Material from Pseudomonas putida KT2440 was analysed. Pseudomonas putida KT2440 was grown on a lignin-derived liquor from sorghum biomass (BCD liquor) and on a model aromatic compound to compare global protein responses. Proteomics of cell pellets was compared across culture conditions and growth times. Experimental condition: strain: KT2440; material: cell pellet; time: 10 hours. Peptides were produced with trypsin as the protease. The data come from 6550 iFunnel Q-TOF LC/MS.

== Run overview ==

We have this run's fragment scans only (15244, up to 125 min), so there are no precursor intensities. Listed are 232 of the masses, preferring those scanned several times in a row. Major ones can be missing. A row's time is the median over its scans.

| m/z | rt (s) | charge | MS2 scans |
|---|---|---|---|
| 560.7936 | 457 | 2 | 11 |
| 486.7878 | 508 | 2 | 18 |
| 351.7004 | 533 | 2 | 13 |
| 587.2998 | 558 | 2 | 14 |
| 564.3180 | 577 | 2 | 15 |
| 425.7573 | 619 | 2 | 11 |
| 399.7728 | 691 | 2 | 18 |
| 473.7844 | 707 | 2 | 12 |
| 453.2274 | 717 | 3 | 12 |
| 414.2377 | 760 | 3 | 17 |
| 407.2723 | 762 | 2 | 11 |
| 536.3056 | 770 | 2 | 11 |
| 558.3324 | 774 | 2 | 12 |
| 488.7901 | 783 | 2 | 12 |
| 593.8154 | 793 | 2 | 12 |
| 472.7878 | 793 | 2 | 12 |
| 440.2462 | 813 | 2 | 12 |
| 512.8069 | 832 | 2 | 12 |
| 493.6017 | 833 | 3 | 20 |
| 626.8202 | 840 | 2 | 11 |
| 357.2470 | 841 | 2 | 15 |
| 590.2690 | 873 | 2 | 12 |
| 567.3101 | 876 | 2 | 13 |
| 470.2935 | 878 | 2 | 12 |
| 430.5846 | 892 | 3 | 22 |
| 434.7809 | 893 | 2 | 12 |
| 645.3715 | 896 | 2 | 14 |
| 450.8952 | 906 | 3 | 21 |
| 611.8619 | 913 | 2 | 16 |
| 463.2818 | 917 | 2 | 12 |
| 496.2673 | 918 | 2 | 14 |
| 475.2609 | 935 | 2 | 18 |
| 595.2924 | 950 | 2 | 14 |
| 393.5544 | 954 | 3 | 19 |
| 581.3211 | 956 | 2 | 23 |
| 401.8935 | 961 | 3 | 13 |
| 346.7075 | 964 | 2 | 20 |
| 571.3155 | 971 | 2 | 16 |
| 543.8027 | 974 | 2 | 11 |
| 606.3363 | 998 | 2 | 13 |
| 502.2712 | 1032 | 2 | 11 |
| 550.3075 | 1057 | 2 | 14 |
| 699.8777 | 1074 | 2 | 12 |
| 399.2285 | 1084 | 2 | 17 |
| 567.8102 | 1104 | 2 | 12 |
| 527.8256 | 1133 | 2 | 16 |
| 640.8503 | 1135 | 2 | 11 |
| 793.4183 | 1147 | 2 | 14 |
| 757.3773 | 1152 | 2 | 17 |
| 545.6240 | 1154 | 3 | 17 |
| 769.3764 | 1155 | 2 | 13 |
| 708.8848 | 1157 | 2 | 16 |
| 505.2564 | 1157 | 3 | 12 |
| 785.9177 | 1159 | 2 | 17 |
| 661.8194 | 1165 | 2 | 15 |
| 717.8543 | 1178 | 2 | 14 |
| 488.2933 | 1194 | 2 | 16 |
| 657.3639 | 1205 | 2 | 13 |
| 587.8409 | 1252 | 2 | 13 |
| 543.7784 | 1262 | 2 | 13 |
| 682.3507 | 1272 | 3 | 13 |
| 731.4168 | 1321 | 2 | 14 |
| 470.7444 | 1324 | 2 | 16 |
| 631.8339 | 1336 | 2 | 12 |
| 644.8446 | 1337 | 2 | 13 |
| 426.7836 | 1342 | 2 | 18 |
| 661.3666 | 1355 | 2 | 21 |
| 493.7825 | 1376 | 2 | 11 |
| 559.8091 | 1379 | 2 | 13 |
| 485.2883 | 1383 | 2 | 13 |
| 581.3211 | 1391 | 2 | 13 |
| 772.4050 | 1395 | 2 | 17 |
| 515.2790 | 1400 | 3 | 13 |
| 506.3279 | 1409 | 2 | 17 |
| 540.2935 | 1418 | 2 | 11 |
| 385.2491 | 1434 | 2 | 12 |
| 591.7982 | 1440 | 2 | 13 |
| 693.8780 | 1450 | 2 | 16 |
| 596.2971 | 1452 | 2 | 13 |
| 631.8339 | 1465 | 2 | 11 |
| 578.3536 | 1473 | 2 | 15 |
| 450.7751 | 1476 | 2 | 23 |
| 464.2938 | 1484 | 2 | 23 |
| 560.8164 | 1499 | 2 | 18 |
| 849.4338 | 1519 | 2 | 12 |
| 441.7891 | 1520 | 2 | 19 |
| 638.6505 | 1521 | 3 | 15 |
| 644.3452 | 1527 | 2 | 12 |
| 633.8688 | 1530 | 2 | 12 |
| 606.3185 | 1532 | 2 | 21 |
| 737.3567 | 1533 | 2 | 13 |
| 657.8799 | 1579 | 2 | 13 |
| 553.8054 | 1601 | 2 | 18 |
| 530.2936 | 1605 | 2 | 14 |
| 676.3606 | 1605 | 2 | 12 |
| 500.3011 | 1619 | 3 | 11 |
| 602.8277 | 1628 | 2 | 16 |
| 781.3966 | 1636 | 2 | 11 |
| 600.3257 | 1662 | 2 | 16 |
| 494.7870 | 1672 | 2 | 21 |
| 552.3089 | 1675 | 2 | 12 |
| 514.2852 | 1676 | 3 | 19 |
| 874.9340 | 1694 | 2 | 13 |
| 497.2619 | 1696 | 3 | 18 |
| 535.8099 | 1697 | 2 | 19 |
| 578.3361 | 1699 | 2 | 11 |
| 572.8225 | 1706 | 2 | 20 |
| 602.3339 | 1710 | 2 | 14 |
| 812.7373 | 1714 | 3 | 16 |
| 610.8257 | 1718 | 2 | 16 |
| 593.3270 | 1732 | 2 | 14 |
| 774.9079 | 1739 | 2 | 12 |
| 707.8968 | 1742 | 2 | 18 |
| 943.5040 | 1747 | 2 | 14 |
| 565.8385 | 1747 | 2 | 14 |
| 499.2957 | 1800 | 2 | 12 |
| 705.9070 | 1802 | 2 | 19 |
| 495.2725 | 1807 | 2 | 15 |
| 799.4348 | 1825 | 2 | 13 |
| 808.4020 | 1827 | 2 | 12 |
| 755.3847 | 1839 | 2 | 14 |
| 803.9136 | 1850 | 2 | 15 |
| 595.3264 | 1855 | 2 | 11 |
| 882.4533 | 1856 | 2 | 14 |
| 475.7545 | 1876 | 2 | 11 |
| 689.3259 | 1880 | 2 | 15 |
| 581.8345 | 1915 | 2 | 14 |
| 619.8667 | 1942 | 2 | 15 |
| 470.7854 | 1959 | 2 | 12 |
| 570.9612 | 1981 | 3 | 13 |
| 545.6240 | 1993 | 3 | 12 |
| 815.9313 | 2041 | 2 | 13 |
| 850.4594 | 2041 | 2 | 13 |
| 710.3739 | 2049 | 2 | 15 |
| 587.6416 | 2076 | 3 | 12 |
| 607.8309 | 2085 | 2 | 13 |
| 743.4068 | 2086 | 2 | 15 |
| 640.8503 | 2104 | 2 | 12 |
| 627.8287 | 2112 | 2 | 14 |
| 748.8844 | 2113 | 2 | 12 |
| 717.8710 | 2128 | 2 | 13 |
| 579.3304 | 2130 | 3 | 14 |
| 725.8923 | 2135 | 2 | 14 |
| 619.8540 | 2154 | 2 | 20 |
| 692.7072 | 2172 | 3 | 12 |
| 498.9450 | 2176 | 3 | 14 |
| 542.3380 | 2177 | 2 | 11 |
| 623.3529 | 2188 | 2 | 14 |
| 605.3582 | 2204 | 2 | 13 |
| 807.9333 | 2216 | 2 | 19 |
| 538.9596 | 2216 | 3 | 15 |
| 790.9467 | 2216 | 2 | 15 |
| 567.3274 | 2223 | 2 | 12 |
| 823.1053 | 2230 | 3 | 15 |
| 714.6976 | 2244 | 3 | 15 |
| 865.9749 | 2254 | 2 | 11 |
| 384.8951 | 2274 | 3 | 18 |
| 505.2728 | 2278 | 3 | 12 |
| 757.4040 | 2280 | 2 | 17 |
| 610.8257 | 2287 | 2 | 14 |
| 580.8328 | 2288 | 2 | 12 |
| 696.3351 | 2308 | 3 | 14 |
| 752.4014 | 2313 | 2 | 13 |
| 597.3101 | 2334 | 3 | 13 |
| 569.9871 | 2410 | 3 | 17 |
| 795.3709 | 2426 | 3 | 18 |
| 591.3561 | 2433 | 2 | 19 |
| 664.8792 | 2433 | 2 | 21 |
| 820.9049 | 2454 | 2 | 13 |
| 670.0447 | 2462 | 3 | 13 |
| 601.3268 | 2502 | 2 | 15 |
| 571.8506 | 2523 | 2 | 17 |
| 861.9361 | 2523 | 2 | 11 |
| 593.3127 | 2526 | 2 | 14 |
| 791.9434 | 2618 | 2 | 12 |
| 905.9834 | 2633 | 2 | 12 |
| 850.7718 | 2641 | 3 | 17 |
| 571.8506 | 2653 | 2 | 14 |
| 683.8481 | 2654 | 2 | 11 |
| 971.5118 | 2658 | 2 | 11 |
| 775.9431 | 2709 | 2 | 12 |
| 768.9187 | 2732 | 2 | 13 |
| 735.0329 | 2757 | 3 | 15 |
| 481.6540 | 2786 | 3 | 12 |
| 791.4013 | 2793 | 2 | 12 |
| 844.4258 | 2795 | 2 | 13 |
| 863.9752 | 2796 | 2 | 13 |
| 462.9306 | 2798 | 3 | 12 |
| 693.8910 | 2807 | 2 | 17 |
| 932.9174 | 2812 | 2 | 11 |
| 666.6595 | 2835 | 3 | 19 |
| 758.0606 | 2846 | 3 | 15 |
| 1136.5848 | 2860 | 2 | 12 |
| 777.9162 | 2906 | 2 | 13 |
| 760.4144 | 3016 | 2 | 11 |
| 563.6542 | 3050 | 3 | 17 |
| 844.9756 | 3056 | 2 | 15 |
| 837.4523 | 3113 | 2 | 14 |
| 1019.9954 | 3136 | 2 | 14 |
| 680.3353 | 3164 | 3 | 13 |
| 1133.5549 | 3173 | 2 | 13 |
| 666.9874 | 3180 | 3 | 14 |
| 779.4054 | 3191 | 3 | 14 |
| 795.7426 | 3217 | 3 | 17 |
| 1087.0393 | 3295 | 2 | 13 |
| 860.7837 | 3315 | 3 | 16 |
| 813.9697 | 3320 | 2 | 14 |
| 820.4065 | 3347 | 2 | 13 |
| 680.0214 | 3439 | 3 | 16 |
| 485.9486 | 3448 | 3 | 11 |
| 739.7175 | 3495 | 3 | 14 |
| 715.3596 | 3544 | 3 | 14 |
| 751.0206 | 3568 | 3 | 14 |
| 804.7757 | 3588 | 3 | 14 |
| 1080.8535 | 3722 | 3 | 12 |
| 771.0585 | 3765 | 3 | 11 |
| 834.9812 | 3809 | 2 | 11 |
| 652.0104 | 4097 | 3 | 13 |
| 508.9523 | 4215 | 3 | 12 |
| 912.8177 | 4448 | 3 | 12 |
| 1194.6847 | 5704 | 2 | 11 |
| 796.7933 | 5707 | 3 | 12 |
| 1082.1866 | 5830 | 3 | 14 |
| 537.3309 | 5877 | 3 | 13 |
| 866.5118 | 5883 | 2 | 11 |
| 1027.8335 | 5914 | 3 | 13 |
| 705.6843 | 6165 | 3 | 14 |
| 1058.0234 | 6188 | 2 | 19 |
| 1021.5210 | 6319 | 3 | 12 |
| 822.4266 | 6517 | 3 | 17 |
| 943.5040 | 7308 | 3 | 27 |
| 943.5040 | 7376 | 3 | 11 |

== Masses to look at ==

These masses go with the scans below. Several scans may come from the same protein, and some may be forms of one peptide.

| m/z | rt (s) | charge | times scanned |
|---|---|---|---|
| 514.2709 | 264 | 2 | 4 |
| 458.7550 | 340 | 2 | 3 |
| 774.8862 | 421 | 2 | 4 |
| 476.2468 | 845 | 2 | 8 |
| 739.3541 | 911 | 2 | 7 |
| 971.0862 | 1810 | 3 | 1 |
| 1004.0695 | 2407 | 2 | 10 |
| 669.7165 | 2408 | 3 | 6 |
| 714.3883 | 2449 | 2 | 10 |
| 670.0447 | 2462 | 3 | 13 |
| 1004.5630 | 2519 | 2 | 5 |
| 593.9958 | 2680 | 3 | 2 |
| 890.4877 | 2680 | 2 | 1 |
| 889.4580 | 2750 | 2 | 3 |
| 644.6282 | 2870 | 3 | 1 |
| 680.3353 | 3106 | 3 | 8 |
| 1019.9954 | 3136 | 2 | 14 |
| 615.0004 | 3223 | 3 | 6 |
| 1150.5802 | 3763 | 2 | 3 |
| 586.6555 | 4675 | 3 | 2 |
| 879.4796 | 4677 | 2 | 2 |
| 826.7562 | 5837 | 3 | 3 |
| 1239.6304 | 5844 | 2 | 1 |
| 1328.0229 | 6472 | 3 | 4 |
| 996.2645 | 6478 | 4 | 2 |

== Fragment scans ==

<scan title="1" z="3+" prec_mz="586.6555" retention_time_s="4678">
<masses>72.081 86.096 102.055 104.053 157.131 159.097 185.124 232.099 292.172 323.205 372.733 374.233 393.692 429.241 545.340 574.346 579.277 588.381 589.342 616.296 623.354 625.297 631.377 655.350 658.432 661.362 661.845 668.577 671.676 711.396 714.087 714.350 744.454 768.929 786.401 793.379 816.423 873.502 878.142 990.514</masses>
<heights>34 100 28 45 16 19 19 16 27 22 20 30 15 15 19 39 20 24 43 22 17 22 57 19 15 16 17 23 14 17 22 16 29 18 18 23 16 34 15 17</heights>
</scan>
Putative peptide: LAANWVMVELGSLLNK (good, 90%)
From: Aspartyl/glutamyl-tRNA(Asn/Gln) amidotransferase subunit B (gatB, Q88PC0)
Ion assignments:
  374.233 y3
  574.346 y5
  631.377 y6
  744.454 y7
  372.733 y7^2
  873.502 y8
  185.124 b2
  655.350 b6
  786.401 b7
  157.131 a2
  72.081 V immonium
  86.096 L/I immonium
  102.055 E immonium
  104.053 M immonium

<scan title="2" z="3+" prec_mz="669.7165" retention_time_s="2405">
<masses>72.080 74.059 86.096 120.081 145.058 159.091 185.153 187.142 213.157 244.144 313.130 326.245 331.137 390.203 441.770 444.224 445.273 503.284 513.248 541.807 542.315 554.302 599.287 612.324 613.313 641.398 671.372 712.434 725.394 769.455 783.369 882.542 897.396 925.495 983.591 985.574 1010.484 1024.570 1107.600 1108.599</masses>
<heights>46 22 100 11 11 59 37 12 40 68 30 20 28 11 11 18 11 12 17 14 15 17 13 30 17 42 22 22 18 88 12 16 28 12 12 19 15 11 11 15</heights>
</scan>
Putative peptide: VLLVANGEEVTIGAPVVAGAK (firm, 99%)
From: Large ribosomal subunit protein bL21 (rplU, Q88Q10)
Ion assignments:
  74.059 y1^2
  445.273 y5
  641.398 y7
  712.434 y8
  769.455 y9
  882.542 y10
  441.770 y10^2
  983.591 y11
  213.157 b2
  326.245 b3
  925.495 b9
  1024.570 b10
  1107.600 b11-18
  1108.599 b11-17
  72.080 V immonium
  86.096 L/I immonium

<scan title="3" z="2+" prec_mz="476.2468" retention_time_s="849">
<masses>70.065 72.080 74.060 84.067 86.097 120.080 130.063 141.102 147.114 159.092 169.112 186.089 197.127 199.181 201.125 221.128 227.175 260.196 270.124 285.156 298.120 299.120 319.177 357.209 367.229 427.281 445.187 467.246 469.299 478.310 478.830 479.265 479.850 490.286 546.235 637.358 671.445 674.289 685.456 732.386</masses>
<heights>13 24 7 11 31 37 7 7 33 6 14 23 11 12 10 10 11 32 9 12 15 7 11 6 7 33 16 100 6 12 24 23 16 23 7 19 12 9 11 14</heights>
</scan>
Putative peptide: QWFTEIK (firm, 98%)
From: Large ribosomal subunit protein bL21 (rplU, Q88Q10)
Ion assignments:
  147.114 y1
  260.196 y2
  490.286 y4
  637.358 y5
  319.177 y5^2
  298.120 b2-17
  445.187 b3-17
  546.235 b4-17
  674.289 b5-18
  467.246 parent-18^2
  74.060 T immonium
  86.097 L/I immonium
  120.080 F immonium
  159.092 W immonium

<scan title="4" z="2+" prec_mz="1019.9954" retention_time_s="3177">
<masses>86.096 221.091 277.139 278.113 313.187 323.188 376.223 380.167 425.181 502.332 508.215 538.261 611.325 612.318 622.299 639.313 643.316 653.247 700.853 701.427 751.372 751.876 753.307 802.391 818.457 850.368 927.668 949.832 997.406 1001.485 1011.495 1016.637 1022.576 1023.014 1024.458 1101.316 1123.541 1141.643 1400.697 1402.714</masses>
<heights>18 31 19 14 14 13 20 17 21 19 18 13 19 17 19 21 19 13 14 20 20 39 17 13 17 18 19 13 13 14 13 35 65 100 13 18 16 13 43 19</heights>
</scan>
Putative peptide: GYGFITPESGPDLFVHFR (good, 90%)
From: Cold-shock protein (BGP82_21520, A0A179QZD1)
Ion assignments:
  818.457 y6
  1400.697 y12
  700.853 y12^2
  751.372 y13^2
  221.091 b2
  278.113 b3
  425.181 b4
  538.261 b5
  639.313 b6
  643.316 y11-18^2
  1011.495 parent-17^2
  86.096 L/I immonium

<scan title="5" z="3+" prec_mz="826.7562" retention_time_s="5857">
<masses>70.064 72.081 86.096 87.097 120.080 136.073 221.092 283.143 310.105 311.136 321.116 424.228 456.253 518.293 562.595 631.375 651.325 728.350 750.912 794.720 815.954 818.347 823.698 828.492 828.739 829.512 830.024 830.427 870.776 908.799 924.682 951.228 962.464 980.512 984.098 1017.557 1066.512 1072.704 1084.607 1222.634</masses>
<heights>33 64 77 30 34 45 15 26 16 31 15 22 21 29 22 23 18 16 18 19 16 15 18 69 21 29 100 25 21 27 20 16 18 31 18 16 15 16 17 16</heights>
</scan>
Putative peptide: YFPDPDLLPVVIEDSFLETIR (good, 90%)
From: Aspartyl/glutamyl-tRNA(Asn/Gln) amidotransferase subunit B (gatB, Q88PC0)
Ion assignments:
  518.293 y4
  631.375 y5
  980.512 y8
  1222.634 y10
  815.954 y14^2
  311.136 b2
  750.912 y13-17^2
  283.143 a2
  70.064 P immonium
  72.081 V immonium
  86.096 L/I immonium
  120.080 F immonium
  136.073 Y immonium

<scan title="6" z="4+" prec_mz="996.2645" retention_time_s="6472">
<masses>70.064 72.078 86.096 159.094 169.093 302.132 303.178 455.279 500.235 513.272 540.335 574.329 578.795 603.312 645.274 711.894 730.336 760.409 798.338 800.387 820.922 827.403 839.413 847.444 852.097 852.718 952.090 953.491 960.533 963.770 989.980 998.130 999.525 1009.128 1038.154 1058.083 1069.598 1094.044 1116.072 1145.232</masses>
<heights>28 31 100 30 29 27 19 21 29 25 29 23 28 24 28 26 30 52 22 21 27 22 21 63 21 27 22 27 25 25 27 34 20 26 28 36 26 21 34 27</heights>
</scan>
Putative peptide: LLLDLAEMGLPTATEALDPISPQYLQDLISWSAIGAR (tentative, 60%); else something unlisted (tentative, 40%)
From: Phospho-2-dehydro-3-deoxyheptonate aldolase (aroF-I, Q88KG6), if the peptide is right
Ion assignments:
  303.178 y3
  574.329 y6
  760.409 y7
  847.444 y8
  960.533 y9
  1058.083 y19^2
  455.279 b4
  1069.598 b10
  500.235 internal PTATE
  70.064 P immonium
  86.096 L/I immonium
  159.094 W immonium

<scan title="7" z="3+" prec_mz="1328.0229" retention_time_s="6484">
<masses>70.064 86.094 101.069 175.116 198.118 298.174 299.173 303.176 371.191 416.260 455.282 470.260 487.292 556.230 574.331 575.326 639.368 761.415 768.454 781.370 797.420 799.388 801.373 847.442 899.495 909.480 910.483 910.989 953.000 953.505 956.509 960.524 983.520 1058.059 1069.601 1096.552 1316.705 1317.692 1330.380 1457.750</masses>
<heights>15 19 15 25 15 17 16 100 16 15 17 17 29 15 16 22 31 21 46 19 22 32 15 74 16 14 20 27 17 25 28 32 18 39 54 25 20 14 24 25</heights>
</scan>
Putative peptide: LLLDLAEMGLPTATEALDPISPQYLQDLISWSAIGAR (good, 90%)
From: Phospho-2-dehydro-3-deoxyheptonate aldolase (aroF-I, Q88KG6)
Ion assignments:
  175.116 y1
  303.176 y3
  416.260 y4
  487.292 y5
  574.331 y6
  847.442 y8
  960.524 y9
  1316.705 y12
  909.480 y16^2
  953.000 y17^2
  1058.059 y19^2
  455.282 b4
  768.454 b7
  899.495 b8
  956.509 b9
  1069.601 b10
  298.174 internal PIS
  371.191 internal PTAT
  470.260 internal LQDL
  70.064 P immonium
  86.094 L/I immonium
  953.505 y17^2 iso1

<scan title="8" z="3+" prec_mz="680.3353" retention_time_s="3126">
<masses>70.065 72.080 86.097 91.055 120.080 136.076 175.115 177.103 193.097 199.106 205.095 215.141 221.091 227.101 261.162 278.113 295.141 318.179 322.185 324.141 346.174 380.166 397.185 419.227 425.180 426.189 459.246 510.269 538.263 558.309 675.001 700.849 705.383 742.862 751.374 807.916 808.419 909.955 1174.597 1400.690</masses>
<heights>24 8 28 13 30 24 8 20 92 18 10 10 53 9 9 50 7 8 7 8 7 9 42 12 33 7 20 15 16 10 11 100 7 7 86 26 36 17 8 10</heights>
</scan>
Same neutral mass as scan 4, at another charge. Shared peaks include that scan's b2, b3, b4, b5, y12, y12^2 and y13^2.
Putative peptide: GYGFITPESGPDLFVHFR (firm, 99%)
From: Cold-shock protein (BGP82_21520, A0A179QZD1)
Ion assignments:
  322.185 y2
  459.246 y3
  558.309 y4
  705.383 y5
  1174.597 y10
  1400.690 y12
  700.849 y12^2
  751.374 y13^2
  807.916 y14^2
  909.955 y16^2
  221.091 b2
  278.113 b3
  425.180 b4
  538.263 b5
  742.862 y13-17^2
  193.097 a2
  397.185 a4
  510.269 a5
  177.103 internal GF-28
  199.106 internal TP
  205.095 internal GF
  227.101 internal PE
  318.179 internal GFI
  419.227 internal GFIT
  70.065 P immonium
  72.080 V immonium
  86.097 L/I immonium
  120.080 F immonium
  136.076 Y immonium
  808.419 y14^2 iso1

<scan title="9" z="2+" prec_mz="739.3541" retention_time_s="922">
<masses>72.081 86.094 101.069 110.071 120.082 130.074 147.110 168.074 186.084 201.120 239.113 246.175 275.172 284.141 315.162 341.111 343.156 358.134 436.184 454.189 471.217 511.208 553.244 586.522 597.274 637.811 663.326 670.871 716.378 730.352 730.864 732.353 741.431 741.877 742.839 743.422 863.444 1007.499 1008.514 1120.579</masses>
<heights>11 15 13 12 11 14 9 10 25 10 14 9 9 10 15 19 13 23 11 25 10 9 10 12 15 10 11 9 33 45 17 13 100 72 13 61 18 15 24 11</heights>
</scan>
Putative peptide: QGGDLGSFGPGQMVK (good, 90%)
From: Peptidyl-prolyl cis-trans isomerase C (Rotamase C) (ppiC-II, Q88IC0)
Ion assignments:
  147.110 y1
  716.378 y7
  863.444 y8
  1007.499 y10
  1120.579 y11
  186.084 b2
  358.134 b4
  471.217 b5
  637.811 y13-18^2
  168.074 b2-18
  341.111 b4-17
  454.189 b5-17
  511.208 b6-17
  597.274 b7-18
  101.069 a1
  730.352 parent-18^2
  72.081 V immonium
  86.094 L/I immonium
  120.082 F immonium

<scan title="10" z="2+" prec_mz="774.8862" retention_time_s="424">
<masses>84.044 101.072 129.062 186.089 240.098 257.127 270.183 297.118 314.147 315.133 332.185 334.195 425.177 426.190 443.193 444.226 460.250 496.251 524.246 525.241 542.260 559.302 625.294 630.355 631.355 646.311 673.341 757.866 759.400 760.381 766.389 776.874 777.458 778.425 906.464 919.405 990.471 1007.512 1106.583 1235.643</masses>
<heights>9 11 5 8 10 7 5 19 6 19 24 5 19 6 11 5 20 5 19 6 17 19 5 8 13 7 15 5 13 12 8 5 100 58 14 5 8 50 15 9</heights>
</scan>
Putative peptide: EGQQVTFEAVQGQK (good, 90%)
From: Cold-shock protein (BGP82_21520, A0A179QZD1)
Ion assignments:
  460.250 y4
  630.355 y6
  759.400 y7
  906.464 y8
  1007.512 y9
  1106.583 y10
  315.133 b3
  443.193 b4
  542.260 b5
  919.405 b8
  990.471 b9
  673.341 y12-17^2
  297.118 b3-18
  425.177 b4-18
  524.246 b5-18
  525.241 b5-17
  625.294 b6-18
  186.089 internal GQ
  257.127 internal QQ
  314.147 internal GQQ
  84.044 E-18 immonium
  101.072 Q immonium

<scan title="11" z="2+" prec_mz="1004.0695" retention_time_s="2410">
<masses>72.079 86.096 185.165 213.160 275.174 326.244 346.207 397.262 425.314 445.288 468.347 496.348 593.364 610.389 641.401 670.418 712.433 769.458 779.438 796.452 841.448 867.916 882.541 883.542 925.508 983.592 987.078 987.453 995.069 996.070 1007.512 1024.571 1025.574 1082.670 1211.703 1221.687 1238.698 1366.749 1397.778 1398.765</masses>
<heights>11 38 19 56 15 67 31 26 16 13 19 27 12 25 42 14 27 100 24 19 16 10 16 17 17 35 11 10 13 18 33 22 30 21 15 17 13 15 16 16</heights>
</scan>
The same neutral mass as scan 2, in a different charge state and at about the same time. The peaks in common include that scan's b3, b9, b10, y7, y8, y9, y10 and y11.
Putative peptide: VLLVANGEEVTIGAPVVAGAK (firm, 99%)
From: Large ribosomal subunit protein bL21 (rplU, Q88Q10)
Ion assignments:
  275.174 y3
  346.207 y4
  641.401 y7
  712.433 y8
  769.458 y9
  882.541 y10
  983.592 y11
  1082.670 y12
  1211.703 y13
  1397.778 y15
  841.448 y18^2
  213.160 b2
  326.244 b3
  425.314 b4
  496.348 b5
  610.389 b6
  796.452 b8
  925.508 b9
  1024.571 b10
  1238.698 b12
  1366.749 b14
  593.364 b6-17
  779.438 b8-17
  1221.687 b12-17
  185.165 a2
  995.069 parent-18^2
  72.079 V immonium
  86.096 L/I immonium
  883.542 y10 iso1

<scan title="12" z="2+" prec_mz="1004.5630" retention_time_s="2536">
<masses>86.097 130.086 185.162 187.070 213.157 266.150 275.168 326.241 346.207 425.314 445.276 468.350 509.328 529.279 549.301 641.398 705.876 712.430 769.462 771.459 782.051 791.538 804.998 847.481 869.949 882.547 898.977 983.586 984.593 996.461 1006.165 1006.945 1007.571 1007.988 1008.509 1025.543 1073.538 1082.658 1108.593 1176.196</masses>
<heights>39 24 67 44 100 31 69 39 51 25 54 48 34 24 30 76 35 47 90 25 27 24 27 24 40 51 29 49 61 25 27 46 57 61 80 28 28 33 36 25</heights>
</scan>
Against scan 2, this peptide measures about 0.98 Da heavier. Shared peaks include scan 2's b2, b3, y5, y7, y8, y9, y10 and y11. Moved by the same mass: that scan's b10 to 1025.543.
Putative peptide: VLLVAN[Deamidated]GEEVTIGAPVVAGAK (good, 90%)
From: Large ribosomal subunit protein bL21 (rplU, Q88Q10)
Ion assignments:
  275.168 y3
  346.207 y4
  445.276 y5
  641.398 y7
  712.430 y8
  769.462 y9
  882.547 y10
  983.586 y11
  1082.658 y12
  213.157 b2
  326.241 b3
  425.314 b4
  1025.543 b10
  130.086 y1-17
  1008.509 b10-17
  1108.593 b11-18
  185.162 a2
  187.070 internal AN[Deamidated]
  86.097 L/I immonium
  984.593 y11 iso1

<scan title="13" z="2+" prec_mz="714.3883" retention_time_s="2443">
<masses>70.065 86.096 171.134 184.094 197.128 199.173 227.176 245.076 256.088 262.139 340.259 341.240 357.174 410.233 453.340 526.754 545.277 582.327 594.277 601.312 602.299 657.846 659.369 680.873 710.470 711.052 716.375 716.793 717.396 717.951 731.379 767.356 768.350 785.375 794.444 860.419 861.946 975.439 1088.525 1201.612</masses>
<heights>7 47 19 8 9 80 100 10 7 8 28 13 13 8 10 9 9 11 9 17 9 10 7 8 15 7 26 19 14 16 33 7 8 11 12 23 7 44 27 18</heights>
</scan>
Putative peptide: LLLLDEPMGALDK (firm, 99%)
From: Spermidine/putrescine import ATP-binding protein PotA (spuF, Q88CK1)
Ion assignments:
  262.139 y2
  731.379 y7
  860.419 y8
  975.439 y9
  1088.525 y10
  1201.612 y11
  601.312 y11^2
  657.846 y12^2
  227.176 b2
  340.259 b3
  453.340 b4
  245.076 internal DE
  357.174 internal GALD
  70.065 P immonium
  86.096 L/I immonium

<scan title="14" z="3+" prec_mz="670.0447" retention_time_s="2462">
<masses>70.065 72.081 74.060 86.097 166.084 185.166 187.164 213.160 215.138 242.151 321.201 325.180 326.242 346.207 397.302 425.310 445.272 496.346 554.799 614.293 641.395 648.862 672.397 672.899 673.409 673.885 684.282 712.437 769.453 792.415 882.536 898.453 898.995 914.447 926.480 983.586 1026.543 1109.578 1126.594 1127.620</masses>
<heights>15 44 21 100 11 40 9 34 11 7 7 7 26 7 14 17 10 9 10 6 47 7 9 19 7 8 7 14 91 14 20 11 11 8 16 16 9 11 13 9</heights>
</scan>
Same neutral mass as scan 12, in a different charge state. Recurring here: that scan's b4, y4, y5, y7, y8, y9, y10 and y11.
Putative peptide: VLLVAN[Deamidated]GEEVTIGAPVVAGAK (good, 90%)
From: Large ribosomal subunit protein bL21 (rplU, Q88Q10)
Ion assignments:
  74.060 y1^2
  346.207 y4
  445.272 y5
  641.395 y7
  321.201 y7^2
  712.437 y8
  769.453 y9
  882.536 y10
  983.586 y11
  792.415 y17^2
  213.160 b2
  326.242 b3
  425.310 b4
  496.346 b5
  926.480 b9
  1126.594 b11
  185.166 a2
  215.138 internal TI
  242.151 internal IGA
  70.065 P immonium
  72.081 V immonium
  86.097 L/I immonium

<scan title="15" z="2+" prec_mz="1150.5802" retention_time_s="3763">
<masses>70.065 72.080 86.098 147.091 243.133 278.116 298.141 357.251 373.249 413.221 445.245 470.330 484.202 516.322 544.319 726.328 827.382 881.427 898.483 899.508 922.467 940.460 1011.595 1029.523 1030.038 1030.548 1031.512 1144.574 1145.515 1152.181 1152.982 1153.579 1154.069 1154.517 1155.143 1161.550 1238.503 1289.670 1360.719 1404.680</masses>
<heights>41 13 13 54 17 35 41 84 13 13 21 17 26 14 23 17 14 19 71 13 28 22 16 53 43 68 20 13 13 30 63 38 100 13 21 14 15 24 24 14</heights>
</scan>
Putative peptide: IEPAEGETLADYLPEAMLPLK (good, 90%)
From: TIGR04255 family protein (PP_0018, Q88RW1)
Ion assignments:
  357.251 y3
  470.330 y4
  1011.595 y9
  1289.670 y11
  1360.719 y12
  1029.523 y19^2
  243.133 b2
  726.328 b7
  827.382 b8
  940.460 b9
  922.467 b9-18
  298.141 internal EPA
  413.221 internal AMLP
  484.202 internal PAEGE
  70.065 P immonium
  86.098 L/I immonium

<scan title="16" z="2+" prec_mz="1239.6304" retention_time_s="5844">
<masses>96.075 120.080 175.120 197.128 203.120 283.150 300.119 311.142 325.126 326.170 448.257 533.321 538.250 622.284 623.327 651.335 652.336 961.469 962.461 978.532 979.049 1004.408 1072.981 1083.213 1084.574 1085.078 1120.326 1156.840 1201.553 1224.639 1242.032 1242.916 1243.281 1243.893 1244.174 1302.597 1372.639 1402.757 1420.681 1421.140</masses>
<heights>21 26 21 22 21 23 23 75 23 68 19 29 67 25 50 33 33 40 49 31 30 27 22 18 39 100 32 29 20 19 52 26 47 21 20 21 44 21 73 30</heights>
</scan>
Putative peptide: YFPDPDLLPVVIEDSFLETIR (tentative, 60%); else something unlisted (tentative, 40%)
From: Aspartyl/glutamyl-tRNA(Asn/Gln) amidotransferase subunit B (gatB, Q88PC0), if the peptide is right
Ion assignments:
  175.120 y1
  978.532 y17^2
  1084.574 y19^2
  311.142 b2
  961.469 b8
  652.336 y11-18^2
  1402.757 y12-18
  326.170 internal PDL
  538.250 internal PDPDL
  651.335 internal PDPDLL
  120.080 F immonium

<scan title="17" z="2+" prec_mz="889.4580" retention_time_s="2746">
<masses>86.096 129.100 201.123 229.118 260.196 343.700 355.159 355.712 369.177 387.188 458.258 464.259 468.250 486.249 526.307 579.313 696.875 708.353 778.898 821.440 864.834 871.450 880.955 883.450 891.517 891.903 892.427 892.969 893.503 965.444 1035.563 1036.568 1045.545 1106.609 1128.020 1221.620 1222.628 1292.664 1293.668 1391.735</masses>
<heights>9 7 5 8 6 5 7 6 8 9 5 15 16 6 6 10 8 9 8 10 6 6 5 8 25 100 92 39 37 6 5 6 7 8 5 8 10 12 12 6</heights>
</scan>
Putative peptide: LDGTVADATLLEDGFLK (firm, 99%)
From: Lysine / arginine / ornithine ABC transporter-periplasmic binding protein (argT, Q88EH7)
Ion assignments:
  260.196 y2
  579.313 y5
  708.353 y6
  821.440 y7
  1035.563 y9
  1106.609 y10
  1221.620 y11
  1292.664 y12
  1391.735 y13
  229.118 b2
  387.188 b4
  486.249 b5
  369.177 b4-18
  468.250 b5-18
  201.123 a2
  458.258 a5
  880.955 parent-17^2
  86.096 L/I immonium
  1036.568 y9 iso1
  1222.628 y11 iso1
  1293.668 y12 iso1

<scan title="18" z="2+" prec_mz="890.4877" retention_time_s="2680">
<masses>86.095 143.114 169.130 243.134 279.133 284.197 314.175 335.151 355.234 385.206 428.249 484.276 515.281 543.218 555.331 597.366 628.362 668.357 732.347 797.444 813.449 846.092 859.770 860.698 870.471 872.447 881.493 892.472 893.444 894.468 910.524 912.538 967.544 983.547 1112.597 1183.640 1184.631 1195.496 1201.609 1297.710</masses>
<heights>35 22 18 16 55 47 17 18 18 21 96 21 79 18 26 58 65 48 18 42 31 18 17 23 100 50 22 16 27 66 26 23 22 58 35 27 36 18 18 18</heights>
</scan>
Putative peptide: AVLAELAELGGQISPSPK (firm, 99%)
From: 3-hydroxyisobutyrate dehydrogenase (mmsB, Q88E02)
Ion assignments:
  428.249 y4
  515.281 y5
  628.362 y6
  813.449 y8
  870.471 y9
  983.547 y10
  1112.597 y11
  1183.640 y12
  284.197 b3
  355.234 b4
  484.276 b5
  597.366 b6
  797.444 b8
  910.524 b9
  967.544 b10
  314.175 y3-17
  881.493 parent-18^2
  243.134 internal EL
  385.206 internal AELA
  86.095 L/I immonium

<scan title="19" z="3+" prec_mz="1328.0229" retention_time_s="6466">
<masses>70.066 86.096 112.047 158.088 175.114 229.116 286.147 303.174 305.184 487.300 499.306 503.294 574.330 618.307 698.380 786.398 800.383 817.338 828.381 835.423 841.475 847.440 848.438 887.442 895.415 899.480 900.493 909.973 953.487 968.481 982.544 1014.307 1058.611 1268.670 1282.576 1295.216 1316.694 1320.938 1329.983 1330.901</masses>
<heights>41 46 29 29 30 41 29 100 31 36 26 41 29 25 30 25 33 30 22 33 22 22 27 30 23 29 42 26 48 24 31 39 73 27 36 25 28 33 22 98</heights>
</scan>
Same precursor as scan 7 and at about the same time. The peaks in common include that scan's b8, y3, y5, y6, y8 and y12.
Putative peptide: LLLDLAEMGLPTATEALDPISPQYLQDLISWSAIGAR (tentative, 60%); else something unlisted (tentative, 40%)
From: Phospho-2-dehydro-3-deoxyheptonate aldolase (aroF-I, Q88KG6), if the peptide is right
Ion assignments:
  303.174 y3
  487.300 y5
  574.330 y6
  847.440 y8
  1316.694 y12
  899.480 b8
  286.147 y3-17
  70.066 P immonium
  86.096 L/I immonium

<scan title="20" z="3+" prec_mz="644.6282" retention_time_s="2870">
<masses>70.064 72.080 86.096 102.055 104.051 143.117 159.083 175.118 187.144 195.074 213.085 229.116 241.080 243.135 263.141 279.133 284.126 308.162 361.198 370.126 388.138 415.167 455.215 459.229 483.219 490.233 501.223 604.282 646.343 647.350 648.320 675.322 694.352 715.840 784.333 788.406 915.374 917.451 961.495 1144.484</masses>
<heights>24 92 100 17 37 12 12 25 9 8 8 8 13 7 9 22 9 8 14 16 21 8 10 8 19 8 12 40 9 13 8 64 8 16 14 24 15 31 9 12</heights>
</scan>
Putative peptide: unassigned
Several fragments fit a peptide of similar m/z: EEEIPADMVELANEWR [z=3] - y1 175.118, y2 361.198, b4 501.223, y4 604.282, y5 675.322, b7 784.333, y6 788.406, b8 915.374, y7 917.451

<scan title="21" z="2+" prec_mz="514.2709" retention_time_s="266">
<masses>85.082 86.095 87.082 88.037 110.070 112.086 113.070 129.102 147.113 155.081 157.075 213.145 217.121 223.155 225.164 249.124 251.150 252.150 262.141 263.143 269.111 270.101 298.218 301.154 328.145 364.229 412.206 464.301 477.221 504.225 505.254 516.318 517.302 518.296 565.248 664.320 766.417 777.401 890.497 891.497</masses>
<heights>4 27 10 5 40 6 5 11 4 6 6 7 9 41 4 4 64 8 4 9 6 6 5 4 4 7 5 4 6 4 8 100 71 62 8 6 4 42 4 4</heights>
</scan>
Putative peptide: HILVSSEDK (firm, 99%)
From: Peptidyl-prolyl cis-trans isomerase C (Rotamase C) (ppiC-II, Q88IC0)
Ion assignments:
  147.113 y1
  262.141 y2
  565.248 y5
  664.320 y6
  777.401 y7
  890.497 y8
  251.150 b2
  364.229 b3
  766.417 b7
  129.102 y1-18
  223.155 a2
  86.095 L/I immonium
  110.070 H immonium
  891.497 y8 iso1

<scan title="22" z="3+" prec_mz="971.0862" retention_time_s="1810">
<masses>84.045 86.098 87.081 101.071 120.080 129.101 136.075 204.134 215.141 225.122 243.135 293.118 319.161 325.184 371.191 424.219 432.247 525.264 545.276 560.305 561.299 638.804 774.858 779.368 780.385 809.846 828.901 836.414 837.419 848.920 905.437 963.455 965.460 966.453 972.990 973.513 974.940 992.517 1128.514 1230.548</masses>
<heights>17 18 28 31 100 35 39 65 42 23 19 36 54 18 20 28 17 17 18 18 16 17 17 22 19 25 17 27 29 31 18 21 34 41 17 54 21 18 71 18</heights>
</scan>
Putative peptide: EIQATDKPSYDEDSGFYEFEQLDGK (fair, 80%); else EIQATDTPNYDEDSGFYEFEQLDGK (speculative, 10%)
From: Lipoprotein (PP_2121, Q88L16), if the peptide is right
Ion assignments under the best match:
  204.134 y2
  319.161 y3
  432.247 y4
  560.305 y5
  836.414 y7
  965.460 y8
  1128.514 y9
  243.135 b2
  371.191 b3
  129.101 y1-18
  225.122 b2-18
  424.219 b4-18
  525.264 b5-18
  1230.548 b11-18
  809.846 b15-18^2
  215.141 a2
  84.045 E-18 immonium
  86.098 L/I immonium
  101.071 Q immonium
  120.080 F immonium
  136.075 Y immonium
  837.419 y7 iso1

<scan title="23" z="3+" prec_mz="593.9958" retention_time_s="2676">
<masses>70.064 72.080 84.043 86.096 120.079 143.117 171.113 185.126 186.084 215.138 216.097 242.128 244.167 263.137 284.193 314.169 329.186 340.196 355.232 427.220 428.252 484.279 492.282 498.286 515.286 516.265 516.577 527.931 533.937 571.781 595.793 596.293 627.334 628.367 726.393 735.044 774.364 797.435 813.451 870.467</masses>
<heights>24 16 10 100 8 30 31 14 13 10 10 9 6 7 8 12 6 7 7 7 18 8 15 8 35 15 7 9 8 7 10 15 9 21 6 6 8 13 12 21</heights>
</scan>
The same neutral mass as scan 18, in a different charge state and at about the same time. Recurring here: scan 18's b4, b5, b8, y4, y5, y6, y8 and y9.
Putative peptide: AVLAELAELGGQISPSPK (firm, 99%)
From: 3-hydroxyisobutyrate dehydrogenase (mmsB, Q88E02)
Ion assignments:
  244.167 y2
  428.252 y4
  515.286 y5
  628.367 y6
  813.451 y8
  870.467 y9
  492.282 y10^2
  171.113 b2
  284.193 b3
  355.232 b4
  484.279 b5
  797.435 b8
  314.169 y3-17
  427.220 y9-17^2
  143.117 a2
  329.186 internal QIS
  70.064 P immonium
  72.080 V immonium
  86.096 L/I immonium

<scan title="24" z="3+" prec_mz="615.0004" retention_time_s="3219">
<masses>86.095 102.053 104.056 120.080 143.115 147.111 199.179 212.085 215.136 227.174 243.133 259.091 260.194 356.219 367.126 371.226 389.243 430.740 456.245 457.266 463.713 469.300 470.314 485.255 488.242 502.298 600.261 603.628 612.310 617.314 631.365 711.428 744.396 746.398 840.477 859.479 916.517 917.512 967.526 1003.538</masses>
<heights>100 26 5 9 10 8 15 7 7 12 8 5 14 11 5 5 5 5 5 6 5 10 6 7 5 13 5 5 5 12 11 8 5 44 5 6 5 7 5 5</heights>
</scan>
Putative peptide: LIELLEESGIDELEIK (firm, 99%)
From: Biotin carboxyl carrier protein of acetyl-CoA carboxylase (accB, Q88QD5)
Ion assignments:
  147.111 y1
  260.194 y2
  389.243 y3
  631.365 y5
  746.398 y6
  859.479 y7
  1003.538 y9
  744.396 y13^2
  227.174 b2
  356.219 b3
  469.300 b4
  711.428 b6
  840.477 b7
  371.226 y3-18
  199.179 a2
  243.133 internal IE
  259.091 internal EE
  86.095 L/I immonium

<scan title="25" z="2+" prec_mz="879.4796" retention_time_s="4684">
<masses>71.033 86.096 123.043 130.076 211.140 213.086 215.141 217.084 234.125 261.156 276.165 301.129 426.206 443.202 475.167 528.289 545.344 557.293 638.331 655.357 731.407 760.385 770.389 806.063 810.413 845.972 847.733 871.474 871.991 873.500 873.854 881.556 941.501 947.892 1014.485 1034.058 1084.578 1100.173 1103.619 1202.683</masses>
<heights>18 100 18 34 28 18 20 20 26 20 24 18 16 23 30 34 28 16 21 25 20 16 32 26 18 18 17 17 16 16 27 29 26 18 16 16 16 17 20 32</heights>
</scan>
Putative peptide: LAANWVMVELGSLLNK (good, 90%)
From: Aspartyl/glutamyl-tRNA(Asn/Gln) amidotransferase subunit B (gatB, Q88PC0)
Ion assignments:
  261.156 y2
  873.500 y8
  1103.619 y10
  1202.683 y11
  655.357 b6
  638.331 b6-17
  443.202 internal AANW
  86.096 L/I immonium

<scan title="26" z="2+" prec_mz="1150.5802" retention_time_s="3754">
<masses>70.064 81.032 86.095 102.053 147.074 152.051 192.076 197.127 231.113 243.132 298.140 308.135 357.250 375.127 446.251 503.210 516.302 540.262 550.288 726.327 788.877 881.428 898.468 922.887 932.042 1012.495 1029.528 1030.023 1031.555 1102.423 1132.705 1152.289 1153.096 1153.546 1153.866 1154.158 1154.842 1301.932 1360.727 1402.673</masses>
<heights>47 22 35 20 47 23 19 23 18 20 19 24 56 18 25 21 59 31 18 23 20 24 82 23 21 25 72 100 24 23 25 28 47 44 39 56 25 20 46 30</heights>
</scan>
The same precursor as scan 15 and at about the same time. Shared peaks include scan 15's b2, b7, y3, y12 and y19^2.
Putative peptide: IEPAEGETLADYLPEAMLPLK (good, 90%)
From: TIGR04255 family protein (PP_0018, Q88RW1)
Ion assignments:
  357.250 y3
  1360.727 y12
  1029.528 y19^2
  243.132 b2
  540.262 b5
  726.327 b7
  1402.673 b13
  298.140 internal EPA
  70.064 P immonium
  86.095 L/I immonium
  1030.023 y19^2 iso1

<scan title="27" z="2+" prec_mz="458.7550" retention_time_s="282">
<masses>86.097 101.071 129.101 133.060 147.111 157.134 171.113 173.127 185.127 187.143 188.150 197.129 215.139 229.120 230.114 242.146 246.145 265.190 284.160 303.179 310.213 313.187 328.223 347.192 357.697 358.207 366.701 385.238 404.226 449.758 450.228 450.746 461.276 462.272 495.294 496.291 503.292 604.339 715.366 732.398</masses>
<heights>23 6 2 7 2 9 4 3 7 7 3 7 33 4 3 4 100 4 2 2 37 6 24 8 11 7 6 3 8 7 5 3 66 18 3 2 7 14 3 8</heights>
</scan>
Putative peptide: ALQTVTAGR (good, 90%)
From: Phospho-2-dehydro-3-deoxyheptonate aldolase (aroF-I, Q88KG6)
Ion assignments:
  303.179 y3
  404.226 y4
  503.292 y5
  604.339 y6
  732.398 y7
  366.701 y7^2
  185.127 b2
  313.187 b3
  715.366 y7-17
  357.697 y7-18^2
  495.294 b5-18
  157.134 a2
  449.758 parent-18^2
  230.114 internal TAG
  86.097 L/I immonium
  101.071 Q immonium

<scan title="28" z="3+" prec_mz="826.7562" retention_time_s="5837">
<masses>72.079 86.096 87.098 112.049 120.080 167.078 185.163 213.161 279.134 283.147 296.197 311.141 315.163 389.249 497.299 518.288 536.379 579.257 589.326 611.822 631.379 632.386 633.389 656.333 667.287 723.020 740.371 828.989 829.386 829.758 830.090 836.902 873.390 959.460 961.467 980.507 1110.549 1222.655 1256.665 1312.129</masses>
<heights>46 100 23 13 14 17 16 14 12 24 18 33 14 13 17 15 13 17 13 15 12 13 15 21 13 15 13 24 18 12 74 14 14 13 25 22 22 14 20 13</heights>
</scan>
Same precursor as scan 5 and at about the same time. Shared peaks include scan 5's b2, y4, y5, y8 and y10.
Putative peptide: YFPDPDLLPVVIEDSFLETIR (good, 90%)
From: Aspartyl/glutamyl-tRNA(Asn/Gln) amidotransferase subunit B (gatB, Q88PC0)
Ion assignments:
  389.249 y3
  518.288 y4
  631.379 y5
  980.507 y8
  1222.655 y10
  611.822 y10^2
  311.141 b2
  961.467 b8
  1256.665 b11
  283.147 a2
  213.161 internal VI
  296.197 internal PVV
  72.079 V immonium
  86.096 L/I immonium
  120.080 F immonium
  87.098 L/I immonium iso1

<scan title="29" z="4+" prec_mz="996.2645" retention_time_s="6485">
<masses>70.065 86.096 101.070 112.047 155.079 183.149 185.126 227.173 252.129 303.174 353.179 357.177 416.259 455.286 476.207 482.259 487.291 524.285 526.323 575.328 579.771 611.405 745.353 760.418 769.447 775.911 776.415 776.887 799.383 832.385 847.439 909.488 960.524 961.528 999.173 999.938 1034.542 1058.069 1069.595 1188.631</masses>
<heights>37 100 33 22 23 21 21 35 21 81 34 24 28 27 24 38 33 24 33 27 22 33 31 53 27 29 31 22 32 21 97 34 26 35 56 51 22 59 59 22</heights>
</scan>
The same neutral mass as scan 7, at another charge and at about the same time. Shared peaks include that scan's b10, y3, y4, y5, y8, y9, y16^2 and y19^2.
Putative peptide: LLLDLAEMGLPTATEALDPISPQYLQDLISWSAIGAR (good, 90%)
From: Phospho-2-dehydro-3-deoxyheptonate aldolase (aroF-I, Q88KG6)
Ion assignments:
  303.174 y3
  416.259 y4
  487.291 y5
  760.418 y7
  847.439 y8
  960.524 y9
  1188.631 y11
  909.488 y16^2
  1058.069 y19^2
  227.173 b2
  455.286 b4
  1069.595 b10
  357.177 internal LQD
  745.353 internal PQYLQD
  70.065 P immonium
  86.096 L/I immonium
  101.070 Q immonium

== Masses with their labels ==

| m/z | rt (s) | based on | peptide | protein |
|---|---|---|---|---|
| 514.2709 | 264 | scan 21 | HILVSSEDK | ppiC-II |
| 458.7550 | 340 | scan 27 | ALQTVTAGR | aroF-I |
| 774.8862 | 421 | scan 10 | EGQQVTFEAVQGQK | Cold-shock protein (A0A179QZD1) |
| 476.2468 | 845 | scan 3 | QWFTEIK | rplU |
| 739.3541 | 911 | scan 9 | QGGDLGSFGPGQMVK | ppiC-II |
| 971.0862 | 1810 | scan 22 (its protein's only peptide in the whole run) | EIQATDKPSYDEDSGFYEFEQLDGK (uncertain) | Lipoprotein (Q88L16), if the peptide is right (rests on one peptide) |
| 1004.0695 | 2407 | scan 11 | VLLVANGEEVTIGAPVVAGAK | rplU |
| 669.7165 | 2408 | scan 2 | VLLVANGEEVTIGAPVVAGAK | rplU |
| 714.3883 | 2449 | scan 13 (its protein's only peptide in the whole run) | LLLLDEPMGALDK | spuF (rests on one peptide) |
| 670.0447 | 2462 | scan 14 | VLLVAN[Deamidated]GEEVTIGAPVVAGAK | rplU |
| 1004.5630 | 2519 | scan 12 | VLLVAN[Deamidated]GEEVTIGAPVVAGAK | rplU |
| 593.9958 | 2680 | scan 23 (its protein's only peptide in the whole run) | AVLAELAELGGQISPSPK | mmsB (rests on one peptide) |
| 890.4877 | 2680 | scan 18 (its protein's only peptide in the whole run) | AVLAELAELGGQISPSPK | mmsB (rests on one peptide) |
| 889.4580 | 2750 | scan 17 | LDGTVADATLLEDGFLK | argT |
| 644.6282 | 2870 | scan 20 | not assigned | - |
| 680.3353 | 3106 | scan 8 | GYGFITPESGPDLFVHFR | Cold-shock protein (A0A179QZD1) |
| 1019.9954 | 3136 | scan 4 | GYGFITPESGPDLFVHFR | Cold-shock protein (A0A179QZD1) |
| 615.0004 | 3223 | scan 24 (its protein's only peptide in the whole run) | LIELLEESGIDELEIK | accB (rests on one peptide) |
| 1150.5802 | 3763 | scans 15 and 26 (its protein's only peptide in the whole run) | IEPAEGETLADYLPEAMLPLK | TIGR04255 family protein (Q88RW1) (rests on one peptide) |
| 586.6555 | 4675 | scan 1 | LAANWVMVELGSLLNK | gatB |
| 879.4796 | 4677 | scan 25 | LAANWVMVELGSLLNK | gatB |
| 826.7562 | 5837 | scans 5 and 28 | YFPDPDLLPVVIEDSFLETIR | gatB |
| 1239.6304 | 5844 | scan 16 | YFPDPDLLPVVIEDSFLETIR (uncertain) | gatB, if the peptide is right |
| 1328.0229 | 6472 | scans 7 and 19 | LLLDLAEMGLPTATEALDPISPQYLQDLISWSAIGAR | aroF-I |
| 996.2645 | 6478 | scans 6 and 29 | LLLDLAEMGLPTATEALDPISPQYLQDLISWSAIGAR | aroF-I |

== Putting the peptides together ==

- Scans 1, 5, 25 and 28: 2 peptides of Aspartyl/glutamyl-tRNA(Asn/Gln) amidotransferase subunit B (gatB, Q88PC0). These scans cover residues 272-292 and 342-357 of its 481 residues. Scan 16 may belong here too.
- Scans 2, 3, 11, 12 and 14: 2 peptides of Large ribosomal subunit protein bL21 (rplU, Q88Q10). These scans cover residues 39-59 and 92-98 of its 104 residues.
- Scans 4, 8 and 10: 2 peptides of Cold-shock protein (BGP82_21520, A0A179QZD1). These scans cover residues 17-34 and 46-59 of its 69 residues.
- Scans 7, 27 and 29: 2 peptides of Phospho-2-dehydro-3-deoxyheptonate aldolase (aroF-I, Q88KG6). These scans cover residues 45-53 and 142-178 of its 370 residues. Scans 6 and 19 may belong here too.
- Scans 9 and 21: 2 peptides of Peptidyl-prolyl cis-trans isomerase C (Rotamase C) (ppiC-II, Q88IC0). These scans cover residues 8-16 and 45-59 of its 93 residues.